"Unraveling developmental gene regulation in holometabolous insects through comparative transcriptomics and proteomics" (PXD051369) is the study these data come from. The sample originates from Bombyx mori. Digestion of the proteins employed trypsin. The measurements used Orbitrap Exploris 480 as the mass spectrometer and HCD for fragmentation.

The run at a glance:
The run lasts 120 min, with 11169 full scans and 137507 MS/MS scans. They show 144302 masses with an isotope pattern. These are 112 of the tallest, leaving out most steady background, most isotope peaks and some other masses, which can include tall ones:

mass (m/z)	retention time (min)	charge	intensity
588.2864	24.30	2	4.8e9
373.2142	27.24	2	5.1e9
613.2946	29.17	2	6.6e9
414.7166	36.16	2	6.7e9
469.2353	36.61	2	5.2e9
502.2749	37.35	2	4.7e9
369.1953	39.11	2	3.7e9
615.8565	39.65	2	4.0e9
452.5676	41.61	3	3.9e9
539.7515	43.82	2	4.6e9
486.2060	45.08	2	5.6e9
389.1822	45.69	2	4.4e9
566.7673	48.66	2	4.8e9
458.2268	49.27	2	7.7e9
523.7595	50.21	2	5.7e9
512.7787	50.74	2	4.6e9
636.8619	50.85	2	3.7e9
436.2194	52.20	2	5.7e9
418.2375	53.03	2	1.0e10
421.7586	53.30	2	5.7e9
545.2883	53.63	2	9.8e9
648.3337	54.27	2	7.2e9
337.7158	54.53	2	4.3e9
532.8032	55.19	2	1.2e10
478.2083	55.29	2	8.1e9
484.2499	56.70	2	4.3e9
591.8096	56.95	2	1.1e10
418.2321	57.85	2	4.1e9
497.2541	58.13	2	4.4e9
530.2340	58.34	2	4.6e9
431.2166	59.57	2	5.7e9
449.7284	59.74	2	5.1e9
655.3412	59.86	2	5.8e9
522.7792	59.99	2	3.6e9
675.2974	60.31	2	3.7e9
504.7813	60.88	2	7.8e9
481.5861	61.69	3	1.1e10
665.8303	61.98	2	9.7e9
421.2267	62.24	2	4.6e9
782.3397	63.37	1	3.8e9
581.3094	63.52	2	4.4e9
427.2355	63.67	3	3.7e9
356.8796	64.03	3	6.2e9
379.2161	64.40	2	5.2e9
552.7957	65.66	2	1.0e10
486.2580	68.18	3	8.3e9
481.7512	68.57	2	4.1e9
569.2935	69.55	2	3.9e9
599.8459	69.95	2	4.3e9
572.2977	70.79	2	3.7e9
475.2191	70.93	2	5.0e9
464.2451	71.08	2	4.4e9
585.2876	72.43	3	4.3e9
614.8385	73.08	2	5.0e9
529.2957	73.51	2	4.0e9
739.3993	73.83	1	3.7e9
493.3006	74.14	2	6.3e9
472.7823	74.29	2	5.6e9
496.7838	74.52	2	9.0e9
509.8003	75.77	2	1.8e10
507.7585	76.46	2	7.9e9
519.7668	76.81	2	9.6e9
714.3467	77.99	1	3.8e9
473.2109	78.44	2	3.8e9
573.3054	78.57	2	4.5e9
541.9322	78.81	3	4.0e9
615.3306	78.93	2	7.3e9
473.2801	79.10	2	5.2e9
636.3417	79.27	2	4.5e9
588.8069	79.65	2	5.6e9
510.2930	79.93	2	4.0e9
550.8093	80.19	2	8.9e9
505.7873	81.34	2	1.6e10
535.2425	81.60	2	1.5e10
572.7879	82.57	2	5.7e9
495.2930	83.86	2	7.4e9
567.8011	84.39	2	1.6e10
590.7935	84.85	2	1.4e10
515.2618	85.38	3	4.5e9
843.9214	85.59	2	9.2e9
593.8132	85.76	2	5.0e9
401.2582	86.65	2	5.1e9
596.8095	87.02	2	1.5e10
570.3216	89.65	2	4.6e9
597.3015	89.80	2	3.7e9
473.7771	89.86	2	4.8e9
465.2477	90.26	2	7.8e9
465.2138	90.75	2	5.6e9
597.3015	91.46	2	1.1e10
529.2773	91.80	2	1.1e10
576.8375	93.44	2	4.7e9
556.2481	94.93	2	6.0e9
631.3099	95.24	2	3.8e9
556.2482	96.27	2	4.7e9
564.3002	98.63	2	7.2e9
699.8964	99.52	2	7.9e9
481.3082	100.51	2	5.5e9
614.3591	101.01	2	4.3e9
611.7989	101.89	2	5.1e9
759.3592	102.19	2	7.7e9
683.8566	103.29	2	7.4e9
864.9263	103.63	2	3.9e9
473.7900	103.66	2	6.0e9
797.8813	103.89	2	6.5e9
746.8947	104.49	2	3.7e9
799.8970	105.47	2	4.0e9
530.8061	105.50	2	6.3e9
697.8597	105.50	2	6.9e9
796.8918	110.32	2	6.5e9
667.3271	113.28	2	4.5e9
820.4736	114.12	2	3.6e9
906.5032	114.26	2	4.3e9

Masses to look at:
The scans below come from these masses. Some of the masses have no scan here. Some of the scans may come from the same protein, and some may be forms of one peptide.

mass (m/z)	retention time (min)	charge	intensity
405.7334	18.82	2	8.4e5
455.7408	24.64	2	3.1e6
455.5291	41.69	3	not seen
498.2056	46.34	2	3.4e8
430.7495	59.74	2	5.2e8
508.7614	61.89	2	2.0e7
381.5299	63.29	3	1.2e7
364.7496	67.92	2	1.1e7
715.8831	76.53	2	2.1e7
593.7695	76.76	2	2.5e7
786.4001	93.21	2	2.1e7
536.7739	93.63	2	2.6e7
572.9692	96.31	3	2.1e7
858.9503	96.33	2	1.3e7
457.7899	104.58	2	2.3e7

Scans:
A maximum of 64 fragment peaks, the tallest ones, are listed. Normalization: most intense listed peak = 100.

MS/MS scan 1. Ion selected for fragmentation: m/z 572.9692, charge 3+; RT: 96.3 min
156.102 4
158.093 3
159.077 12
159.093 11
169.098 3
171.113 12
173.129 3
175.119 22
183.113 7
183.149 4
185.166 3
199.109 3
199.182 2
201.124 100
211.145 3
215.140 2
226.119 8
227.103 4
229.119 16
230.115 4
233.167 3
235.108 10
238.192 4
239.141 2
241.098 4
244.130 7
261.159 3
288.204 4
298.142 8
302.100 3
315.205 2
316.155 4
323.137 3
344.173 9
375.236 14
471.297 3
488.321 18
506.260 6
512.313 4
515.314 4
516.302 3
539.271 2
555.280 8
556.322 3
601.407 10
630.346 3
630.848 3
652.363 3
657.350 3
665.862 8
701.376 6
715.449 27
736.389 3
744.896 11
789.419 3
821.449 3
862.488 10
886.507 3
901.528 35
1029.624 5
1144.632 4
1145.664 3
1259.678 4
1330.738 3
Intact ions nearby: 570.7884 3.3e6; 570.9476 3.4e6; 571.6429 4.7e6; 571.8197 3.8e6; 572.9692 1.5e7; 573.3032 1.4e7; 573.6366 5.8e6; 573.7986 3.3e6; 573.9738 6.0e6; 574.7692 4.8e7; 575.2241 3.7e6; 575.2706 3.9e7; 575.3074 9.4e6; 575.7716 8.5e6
Best match: DLSAADDKWNIISLR [99%]
Source protein: UDP-glucose 4-epimerase (A0A8R2M494)
Annotated peaks: a2 (201.124); y7 (901.528); y6 (715.449); y1 (175.119); y4 (488.321); b2 (229.119); y3 (375.236); internal-SA (159.077); imm W (159.093); y13++ (744.896); y5 (601.407); b3-H2O (298.142); y11++ (665.862); internal-DK (244.130); y12++ (701.376); y8 (1029.624); internal-SAA (230.115); y10 (1259.678); y8++ (515.314); y2 (288.204); b3 (316.155); y10++ isotope (630.848); y10++ (630.346); y11-NH3++ (657.350); y1-NH3 (158.093); internal-ADD (302.100); y13-NH3++ (736.389); y4-NH3 (471.297)

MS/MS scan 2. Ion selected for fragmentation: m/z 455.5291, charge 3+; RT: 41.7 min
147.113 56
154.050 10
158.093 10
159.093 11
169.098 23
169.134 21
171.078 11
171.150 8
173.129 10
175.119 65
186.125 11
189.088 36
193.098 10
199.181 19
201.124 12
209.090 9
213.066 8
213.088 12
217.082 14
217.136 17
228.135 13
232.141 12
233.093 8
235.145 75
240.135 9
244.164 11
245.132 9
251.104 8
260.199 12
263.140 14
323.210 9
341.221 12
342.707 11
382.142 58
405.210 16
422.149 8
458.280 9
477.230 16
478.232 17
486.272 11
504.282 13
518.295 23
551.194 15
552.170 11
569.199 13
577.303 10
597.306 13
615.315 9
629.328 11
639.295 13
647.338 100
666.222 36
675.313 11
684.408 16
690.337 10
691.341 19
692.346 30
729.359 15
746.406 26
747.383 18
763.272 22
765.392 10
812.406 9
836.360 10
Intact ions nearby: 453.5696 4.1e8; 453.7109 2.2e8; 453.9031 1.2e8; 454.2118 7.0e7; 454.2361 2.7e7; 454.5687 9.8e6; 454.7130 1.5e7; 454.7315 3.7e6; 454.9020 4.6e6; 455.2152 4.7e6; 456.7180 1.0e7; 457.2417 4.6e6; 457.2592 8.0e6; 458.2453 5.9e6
Best match: unidentified

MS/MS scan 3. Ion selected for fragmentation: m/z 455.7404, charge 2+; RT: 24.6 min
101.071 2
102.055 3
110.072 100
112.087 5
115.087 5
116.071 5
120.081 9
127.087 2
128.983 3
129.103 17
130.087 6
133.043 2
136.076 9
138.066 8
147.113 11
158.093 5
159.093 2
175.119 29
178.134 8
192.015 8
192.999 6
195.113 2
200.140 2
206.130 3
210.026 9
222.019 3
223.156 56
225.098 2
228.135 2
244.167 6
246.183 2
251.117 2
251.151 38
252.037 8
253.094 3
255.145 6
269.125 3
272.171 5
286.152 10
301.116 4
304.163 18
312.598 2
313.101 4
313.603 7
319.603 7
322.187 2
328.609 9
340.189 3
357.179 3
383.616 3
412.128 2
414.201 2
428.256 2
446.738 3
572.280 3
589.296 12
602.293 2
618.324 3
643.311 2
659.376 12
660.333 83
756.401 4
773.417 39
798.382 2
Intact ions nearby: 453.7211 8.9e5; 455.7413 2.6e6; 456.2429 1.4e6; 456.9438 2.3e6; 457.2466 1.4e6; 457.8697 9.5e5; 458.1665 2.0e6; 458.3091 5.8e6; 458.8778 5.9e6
Best match: HLAGVEER [99%]
Source protein: SWI/SNF complex subunit SMARCC2 (A0A8R2API5)
Annotated peaks: imm H (110.072); y6 (660.333); a2 (223.156); y7 (773.417); b2 (251.151); y1 (175.119); y2 (304.163); y5 (589.296); y2-H2O (286.152); y1-NH3 (158.093); imm R-NH3 (112.087); imm E (102.055); internal-AGVE (357.179); precursor-H2O++ (446.738); internal-AGV (228.135); b3 (322.187); y6-NH3 (643.311)

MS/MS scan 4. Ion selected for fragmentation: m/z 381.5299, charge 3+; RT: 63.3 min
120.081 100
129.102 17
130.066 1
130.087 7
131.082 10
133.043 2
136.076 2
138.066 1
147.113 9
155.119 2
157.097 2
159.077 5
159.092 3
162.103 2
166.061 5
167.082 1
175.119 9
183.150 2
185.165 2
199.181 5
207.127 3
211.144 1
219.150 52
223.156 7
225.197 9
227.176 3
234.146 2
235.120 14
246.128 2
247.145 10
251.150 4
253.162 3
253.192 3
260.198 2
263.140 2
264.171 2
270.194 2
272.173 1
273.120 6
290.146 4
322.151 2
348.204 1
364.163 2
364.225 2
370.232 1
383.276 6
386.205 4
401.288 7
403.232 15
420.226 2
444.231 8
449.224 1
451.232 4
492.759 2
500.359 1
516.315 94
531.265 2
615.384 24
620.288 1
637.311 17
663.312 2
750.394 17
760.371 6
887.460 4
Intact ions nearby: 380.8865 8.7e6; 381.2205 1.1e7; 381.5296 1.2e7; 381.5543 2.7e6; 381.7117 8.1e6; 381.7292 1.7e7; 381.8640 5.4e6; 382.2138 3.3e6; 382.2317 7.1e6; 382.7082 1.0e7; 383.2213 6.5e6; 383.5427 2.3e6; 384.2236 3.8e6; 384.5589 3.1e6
Best match: ASPHIWFER [99%]
Source protein: Phospholipid/glycerol acyltransferase domain-containing protein (A0A8R2C5P9)
Annotated peaks: imm F (120.081); y5 (750.394); y4 (637.311); a2 (131.082); y1 (175.119); y6++ (444.231); b2 (159.077); y6 (887.460); y3 (451.232); imm W (159.092); internal-SPH (322.151); y7++ (492.759); internal-PHI (348.204); y4-NH3 (620.288)

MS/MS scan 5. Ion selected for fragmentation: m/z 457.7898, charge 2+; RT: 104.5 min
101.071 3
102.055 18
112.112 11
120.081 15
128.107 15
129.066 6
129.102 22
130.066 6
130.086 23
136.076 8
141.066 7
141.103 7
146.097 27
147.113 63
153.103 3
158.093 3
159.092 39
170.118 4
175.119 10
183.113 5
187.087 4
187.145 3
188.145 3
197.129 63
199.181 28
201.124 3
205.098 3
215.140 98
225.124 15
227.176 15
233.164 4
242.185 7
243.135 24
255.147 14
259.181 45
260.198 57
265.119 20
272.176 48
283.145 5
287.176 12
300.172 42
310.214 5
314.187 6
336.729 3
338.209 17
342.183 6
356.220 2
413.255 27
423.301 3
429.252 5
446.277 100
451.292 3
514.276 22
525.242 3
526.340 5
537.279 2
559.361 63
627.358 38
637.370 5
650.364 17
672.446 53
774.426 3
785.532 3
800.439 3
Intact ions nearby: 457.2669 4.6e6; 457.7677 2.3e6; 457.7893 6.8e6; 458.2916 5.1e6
Best match: ELLIWLK [99%]
Source protein: Ubiquitin-related modifier 1 homolog (Q1HQ10)
Annotated peaks: y3 (446.277); a2 (215.140); y1 (147.113); y4 (559.361); y2 (260.198); y5 (672.446); internal-IW-CO (272.176); internal-IW (300.172); imm W (159.092); internal-LL-CO (199.181); internal-LIW (413.255); b2 (243.135); y1-NH3 (130.086); y1-H2O (129.102); a1 (102.055); b3-H2O (338.209); b2-H2O (225.124); internal-LL (227.176); y2-H2O (242.185); b5-H2O (637.370); y3-NH3 (429.252); internal-LLIW (526.340); y6 (785.532); b4-H2O (451.292); y5++ (336.729); b3 (356.220)

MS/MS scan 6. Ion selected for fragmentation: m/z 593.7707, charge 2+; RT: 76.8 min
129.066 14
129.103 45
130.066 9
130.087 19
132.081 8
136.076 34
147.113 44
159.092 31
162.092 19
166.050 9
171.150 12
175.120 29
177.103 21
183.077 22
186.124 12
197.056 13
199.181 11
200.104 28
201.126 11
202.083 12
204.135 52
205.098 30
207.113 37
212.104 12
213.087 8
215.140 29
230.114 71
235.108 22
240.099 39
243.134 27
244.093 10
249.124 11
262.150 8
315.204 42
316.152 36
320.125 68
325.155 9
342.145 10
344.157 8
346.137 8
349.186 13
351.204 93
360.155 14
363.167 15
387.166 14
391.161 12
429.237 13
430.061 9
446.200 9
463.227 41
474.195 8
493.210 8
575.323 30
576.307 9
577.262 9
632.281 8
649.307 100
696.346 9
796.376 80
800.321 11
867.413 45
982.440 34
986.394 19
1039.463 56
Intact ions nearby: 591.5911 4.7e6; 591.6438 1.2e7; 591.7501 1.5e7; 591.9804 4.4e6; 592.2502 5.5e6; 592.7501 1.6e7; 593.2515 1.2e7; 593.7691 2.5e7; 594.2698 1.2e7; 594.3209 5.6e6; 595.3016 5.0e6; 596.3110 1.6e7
Best match: FGDAFWNSSR [99%]
Source protein: Phospholipid/glycerol acyltransferase domain-containing protein (A0A8R2C5P9)
Annotated peaks: y5 (649.307); y6 (796.376); b3 (320.125); y9 (1039.463); y7 (867.413); y4 (463.227); y5-H2O++ (316.152); y8 (982.440); imm W (159.092); b2 (205.098); y1 (175.120); a2 (177.103); a4 (363.167); y3 (349.186); b4 (391.161); internal-GDA (244.093); y4-NH3 (446.200); y5++ (325.155); y2 (262.150); y5-NH3 (632.281)

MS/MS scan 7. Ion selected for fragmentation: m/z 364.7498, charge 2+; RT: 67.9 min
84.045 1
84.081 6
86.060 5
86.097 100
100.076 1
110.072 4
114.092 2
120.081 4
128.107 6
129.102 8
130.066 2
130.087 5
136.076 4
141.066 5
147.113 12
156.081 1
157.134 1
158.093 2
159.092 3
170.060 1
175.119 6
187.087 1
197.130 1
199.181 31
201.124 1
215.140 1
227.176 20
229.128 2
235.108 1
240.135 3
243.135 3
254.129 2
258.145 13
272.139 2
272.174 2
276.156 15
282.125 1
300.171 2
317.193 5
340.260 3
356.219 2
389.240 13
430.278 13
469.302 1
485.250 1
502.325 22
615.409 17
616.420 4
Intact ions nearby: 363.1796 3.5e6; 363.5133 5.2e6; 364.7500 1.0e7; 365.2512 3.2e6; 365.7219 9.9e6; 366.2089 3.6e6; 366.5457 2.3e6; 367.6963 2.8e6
Best match: not identified

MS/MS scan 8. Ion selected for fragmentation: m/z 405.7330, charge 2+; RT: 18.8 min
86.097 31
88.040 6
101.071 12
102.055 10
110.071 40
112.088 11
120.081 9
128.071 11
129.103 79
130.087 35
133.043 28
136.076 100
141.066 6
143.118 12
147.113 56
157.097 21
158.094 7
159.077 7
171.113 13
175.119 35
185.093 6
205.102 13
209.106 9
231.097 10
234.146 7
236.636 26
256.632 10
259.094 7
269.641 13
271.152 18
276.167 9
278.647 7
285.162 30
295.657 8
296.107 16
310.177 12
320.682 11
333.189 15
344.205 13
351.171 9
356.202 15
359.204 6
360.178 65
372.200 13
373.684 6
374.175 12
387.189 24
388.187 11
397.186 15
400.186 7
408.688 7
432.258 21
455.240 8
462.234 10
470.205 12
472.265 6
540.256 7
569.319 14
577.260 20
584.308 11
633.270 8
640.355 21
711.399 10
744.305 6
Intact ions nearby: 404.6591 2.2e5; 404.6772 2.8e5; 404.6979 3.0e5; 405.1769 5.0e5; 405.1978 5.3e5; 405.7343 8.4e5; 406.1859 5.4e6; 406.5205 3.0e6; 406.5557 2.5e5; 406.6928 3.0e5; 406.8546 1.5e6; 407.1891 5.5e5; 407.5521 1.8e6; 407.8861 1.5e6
Best match: VAAHVGTR [99%]
Source protein: SWI/SNF complex subunit SMARCC2 (A0A8R2API5)
Annotated peaks: imm H (110.071); y1 (175.119); y5++ (285.162); y4 (432.258); y6 (640.355); y3 (333.189); y7++ (356.202); y5 (569.319); b2 (171.113); a2 (143.118); y6++ (320.682); imm R-NH3 (112.088); y7 (711.399); y2 (276.167); y1-NH3 (158.094)

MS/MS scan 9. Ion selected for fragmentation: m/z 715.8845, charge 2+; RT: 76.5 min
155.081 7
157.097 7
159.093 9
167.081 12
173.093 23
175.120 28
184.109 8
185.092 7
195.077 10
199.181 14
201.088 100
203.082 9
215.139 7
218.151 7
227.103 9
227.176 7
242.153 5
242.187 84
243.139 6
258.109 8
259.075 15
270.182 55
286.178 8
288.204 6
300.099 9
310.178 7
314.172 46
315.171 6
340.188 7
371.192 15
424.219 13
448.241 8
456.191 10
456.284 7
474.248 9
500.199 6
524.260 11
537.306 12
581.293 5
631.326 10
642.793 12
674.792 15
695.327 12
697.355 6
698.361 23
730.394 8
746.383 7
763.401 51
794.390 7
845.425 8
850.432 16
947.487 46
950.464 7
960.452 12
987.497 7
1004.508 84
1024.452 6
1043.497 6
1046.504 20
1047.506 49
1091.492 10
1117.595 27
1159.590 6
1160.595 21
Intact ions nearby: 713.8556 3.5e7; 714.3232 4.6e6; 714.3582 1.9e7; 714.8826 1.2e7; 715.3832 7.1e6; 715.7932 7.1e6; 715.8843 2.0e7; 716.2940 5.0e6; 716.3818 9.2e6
Best match: AEILGPSPELNYK [99%]
Source protein: Phospholipid/glycerol acyltransferase domain-containing protein (A0A8R2C5P9)
Annotated peaks: b2 (201.088); y9 (1004.508); y6 (763.401); b3 (314.172); y8 (947.487); y10 (1117.595); a2 (173.093); y7 (850.432); internal-IL-CO (199.181); y3 (424.219); internal-PS-H2O (167.081); y4 (537.306); internal-PE (227.103); y8++ (474.248); a3 (286.178); internal-PS (185.092); internal-IL (227.176); internal-GP (155.081); internal-PEL (340.188); internal-PS-CO (157.097); y2 (310.178)

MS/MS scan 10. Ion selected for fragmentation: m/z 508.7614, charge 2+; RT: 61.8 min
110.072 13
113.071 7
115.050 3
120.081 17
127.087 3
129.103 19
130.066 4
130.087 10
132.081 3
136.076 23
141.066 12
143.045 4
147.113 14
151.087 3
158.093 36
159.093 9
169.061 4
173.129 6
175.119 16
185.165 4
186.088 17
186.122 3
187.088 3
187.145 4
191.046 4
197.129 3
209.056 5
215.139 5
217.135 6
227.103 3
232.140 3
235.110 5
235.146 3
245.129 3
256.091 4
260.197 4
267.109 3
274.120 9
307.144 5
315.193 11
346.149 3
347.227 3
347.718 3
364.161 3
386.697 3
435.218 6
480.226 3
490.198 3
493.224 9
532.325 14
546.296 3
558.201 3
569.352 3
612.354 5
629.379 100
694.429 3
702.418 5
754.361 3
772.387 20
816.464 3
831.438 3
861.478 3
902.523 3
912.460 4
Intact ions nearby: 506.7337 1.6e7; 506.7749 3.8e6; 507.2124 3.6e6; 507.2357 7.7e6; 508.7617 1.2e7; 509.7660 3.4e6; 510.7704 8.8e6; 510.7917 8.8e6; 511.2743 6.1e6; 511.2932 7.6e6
Best match: NASDPPFLR [95%]
Source protein: SWI/SNF complex subunit SMARCC2 (A0A8R2API5)
Annotated peaks: y5 (629.379); a2 (158.093); imm F (120.081); b2 (186.088); y1 (175.119); y4 (532.325); y5++ (315.193); internal-PF-CO (217.135); y5-NH3 (612.354); b2-NH3 (169.061); b3-NH3 (256.091); y7 (831.438); internal-PF (245.129)

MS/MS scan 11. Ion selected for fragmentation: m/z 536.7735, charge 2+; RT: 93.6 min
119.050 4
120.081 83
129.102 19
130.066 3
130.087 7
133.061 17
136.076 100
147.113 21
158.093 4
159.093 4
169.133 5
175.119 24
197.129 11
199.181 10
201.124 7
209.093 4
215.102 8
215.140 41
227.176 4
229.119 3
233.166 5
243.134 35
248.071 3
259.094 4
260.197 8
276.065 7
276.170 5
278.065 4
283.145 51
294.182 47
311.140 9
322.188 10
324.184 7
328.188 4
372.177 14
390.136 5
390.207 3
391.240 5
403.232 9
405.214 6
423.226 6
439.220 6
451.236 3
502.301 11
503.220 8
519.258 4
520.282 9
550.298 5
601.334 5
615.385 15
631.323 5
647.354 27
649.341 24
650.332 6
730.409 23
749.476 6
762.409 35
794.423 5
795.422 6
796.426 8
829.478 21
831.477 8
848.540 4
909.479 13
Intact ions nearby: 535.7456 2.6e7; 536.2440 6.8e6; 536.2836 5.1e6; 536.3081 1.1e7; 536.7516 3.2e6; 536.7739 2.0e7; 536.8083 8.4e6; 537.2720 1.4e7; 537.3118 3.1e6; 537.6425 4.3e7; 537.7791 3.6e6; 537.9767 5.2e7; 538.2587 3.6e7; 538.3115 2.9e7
Best match: YFIEEMLK [99%]
Source protein: UDP-glucose 4-epimerase (A0A8R2M494)
Annotated peaks: imm Y (136.076); imm F (120.081); a2 (283.145); y6 (762.409); y1 (147.113); y1-H2O (129.102); internal-IEE (372.177); y7 (909.479); y4 (520.282); b2 (311.140); y2 (260.197); internal-IEEM (503.220); y1-NH3 (130.087); internal-EEM (390.136); y3 (391.240); internal-FIE (390.207)
Likely co-fragmented peptide: EIVDLVLDR [z=2] - y1 (175.119); b2 (243.134); y3 (403.232); y4 (502.301); y5 (615.385); y6 (730.409); y7 (829.478)

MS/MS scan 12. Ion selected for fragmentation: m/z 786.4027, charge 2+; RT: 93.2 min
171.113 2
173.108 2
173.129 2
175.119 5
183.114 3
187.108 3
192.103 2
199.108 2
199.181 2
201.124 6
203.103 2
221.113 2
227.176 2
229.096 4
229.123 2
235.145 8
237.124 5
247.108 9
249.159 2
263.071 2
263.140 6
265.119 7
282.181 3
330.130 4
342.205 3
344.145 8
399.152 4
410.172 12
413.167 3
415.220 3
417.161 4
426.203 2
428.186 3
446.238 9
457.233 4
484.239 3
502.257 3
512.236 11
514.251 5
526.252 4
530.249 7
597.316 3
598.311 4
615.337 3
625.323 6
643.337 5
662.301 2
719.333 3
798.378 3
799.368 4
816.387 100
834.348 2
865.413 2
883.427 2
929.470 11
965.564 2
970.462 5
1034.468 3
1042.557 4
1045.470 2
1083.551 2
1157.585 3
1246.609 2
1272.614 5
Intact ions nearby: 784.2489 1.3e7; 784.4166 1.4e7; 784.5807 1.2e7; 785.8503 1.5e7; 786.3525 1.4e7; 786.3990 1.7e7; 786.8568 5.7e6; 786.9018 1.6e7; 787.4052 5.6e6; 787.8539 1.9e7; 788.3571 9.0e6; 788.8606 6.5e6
Best match: LSVDDLIPGSEPSSR [99%]
Source protein: SWI/SNF complex subunit SMARCC2 (A0A8R2API5)
Annotated peaks: y8 (816.387); y9 (929.470); b5-H2O (512.236); y4 (446.238); internal-DDL (344.145); b5 (530.249); b2 (201.124); b6-H2O (625.323); y12 (1272.614); b6 (643.337); y1 (175.119); internal-DDLI (457.233); internal-SVDD (417.161); y8-NH3 (799.368); internal-VDD (330.130); y10 (1042.557); a6 (615.337); y8-H2O (798.378); y11 (1157.585); b2-H2O (183.114); b4 (415.220); y7 (719.333); internal-SV (187.108); internal-DLI (342.205); b3-H2O (282.181); internal-LI (227.176); a2 (173.129); internal-LI-CO (199.181)

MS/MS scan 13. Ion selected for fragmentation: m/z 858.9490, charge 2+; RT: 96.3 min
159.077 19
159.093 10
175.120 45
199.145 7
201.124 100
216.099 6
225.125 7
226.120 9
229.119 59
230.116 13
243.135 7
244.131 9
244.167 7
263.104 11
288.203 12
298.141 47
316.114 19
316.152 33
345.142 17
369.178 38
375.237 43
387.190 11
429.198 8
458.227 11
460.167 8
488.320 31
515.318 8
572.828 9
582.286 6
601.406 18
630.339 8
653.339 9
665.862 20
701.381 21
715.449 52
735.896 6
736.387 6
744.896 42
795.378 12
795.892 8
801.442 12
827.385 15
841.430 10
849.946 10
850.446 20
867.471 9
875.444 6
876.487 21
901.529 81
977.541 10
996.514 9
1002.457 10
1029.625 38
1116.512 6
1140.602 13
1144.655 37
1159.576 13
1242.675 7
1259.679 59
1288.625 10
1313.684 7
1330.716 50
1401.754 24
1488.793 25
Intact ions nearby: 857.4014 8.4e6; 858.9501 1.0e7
Same neutral mass as scan 1, at another charge and at about the same time. Shared peaks include that scan's y7, y8, y8++, y10, y10++, y11++, y12++ and y13++.
Best match: DLSAADDKWNIISLR [99%]
Source protein: UDP-glucose 4-epimerase (A0A8R2M494)
Annotated peaks: a2 (201.124); y7 (901.529); y10 (1259.679); b2 (229.119); y6 (715.449); y11 (1330.716); b3-H2O (298.141); y1 (175.120); y3 (375.237); y13++ (744.896); y8 (1029.625); b4-H2O (369.178); y9 (1144.655); b3 (316.152); y4 (488.320); y13 (1488.793); y12 (1401.754); y12++ (701.381); precursor-NH3++ (850.446); y11++ (665.862); internal-SA (159.077); y5 (601.406); internal-SAAD (345.142); internal-SAA (230.116); y14++ (801.442); y2 (288.203); b4 (387.190); b5 (458.227); imm W (159.093); b9 (1002.457); precursor-H2O++ (849.946); y9++ (572.828); internal-DK (244.131); y8++ (515.318); y10++ (630.339); y11-NH3 (1313.684); y13-H2O++ (735.896); y13-NH3++ (736.387)

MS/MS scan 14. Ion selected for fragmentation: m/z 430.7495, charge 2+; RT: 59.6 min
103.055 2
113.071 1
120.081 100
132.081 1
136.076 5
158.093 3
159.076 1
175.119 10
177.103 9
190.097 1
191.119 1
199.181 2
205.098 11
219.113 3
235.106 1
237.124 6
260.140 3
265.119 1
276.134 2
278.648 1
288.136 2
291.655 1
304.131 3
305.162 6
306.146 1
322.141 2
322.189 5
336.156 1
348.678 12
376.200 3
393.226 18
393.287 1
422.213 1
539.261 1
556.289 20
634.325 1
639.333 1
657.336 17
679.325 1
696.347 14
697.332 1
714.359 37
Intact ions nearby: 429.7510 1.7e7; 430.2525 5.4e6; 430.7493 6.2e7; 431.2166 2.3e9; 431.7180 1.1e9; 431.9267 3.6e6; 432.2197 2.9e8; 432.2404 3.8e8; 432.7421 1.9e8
Best match: unassigned
Some peaks fit a peptide that may have been co-isolated: FGTYAFR [z=2] - y1 (175.119); b2 (205.098); b3 (306.146); y2 (322.189); y3 (393.226); y4 (556.289); y5 (657.336); y6 (714.359)

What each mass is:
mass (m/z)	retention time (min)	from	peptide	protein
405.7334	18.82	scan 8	VAAHVGTR	SWI/SNF complex subunit SMARCC2 (A0A8R2API5)
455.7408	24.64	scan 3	HLAGVEER	SWI/SNF complex subunit SMARCC2 (A0A8R2API5)
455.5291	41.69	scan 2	not assigned	-
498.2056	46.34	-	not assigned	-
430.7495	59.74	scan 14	not assigned	-
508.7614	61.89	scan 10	NASDPPFLR	SWI/SNF complex subunit SMARCC2 (A0A8R2API5)
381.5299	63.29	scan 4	ASPHIWFER	Phospholipid/glycerol acyltransferase domain-containing protein (A0A8R2C5P9)
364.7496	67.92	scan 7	not assigned	-
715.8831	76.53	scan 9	AEILGPSPELNYK	Phospholipid/glycerol acyltransferase domain-containing protein (A0A8R2C5P9)
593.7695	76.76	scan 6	FGDAFWNSSR	Phospholipid/glycerol acyltransferase domain-containing protein (A0A8R2C5P9)
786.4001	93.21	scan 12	LSVDDLIPGSEPSSR	SWI/SNF complex subunit SMARCC2 (A0A8R2API5)
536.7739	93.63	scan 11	YFIEEMLK	UDP-glucose 4-epimerase (A0A8R2M494)
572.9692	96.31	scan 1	DLSAADDKWNIISLR	UDP-glucose 4-epimerase (A0A8R2M494)
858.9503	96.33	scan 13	DLSAADDKWNIISLR	UDP-glucose 4-epimerase (A0A8R2M494)
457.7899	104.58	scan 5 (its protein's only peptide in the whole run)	ELLIWLK	Ubiquitin-related modifier 1 homolog (Q1HQ10) (rests on one peptide)

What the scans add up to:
- Scans 1, 11 and 13: 2 peptides of UDP-glucose 4-epimerase (A0A8R2M494). These scans cover residues 163-185 of its 361 residues.
- Scans 3, 8, 10 and 12: 4 peptides of SWI/SNF complex subunit SMARCC2 (A0A8R2API5). These scans cover residues 69-77, 279-293, 633-640 and 829-836 of its 938 residues.
- Scans 4, 6 and 9: 3 peptides of Phospholipid/glycerol acyltransferase domain-containing protein (A0A8R2C5P9). These scans cover residues 103-115, 393-401 and 465-474 of its 558 residues.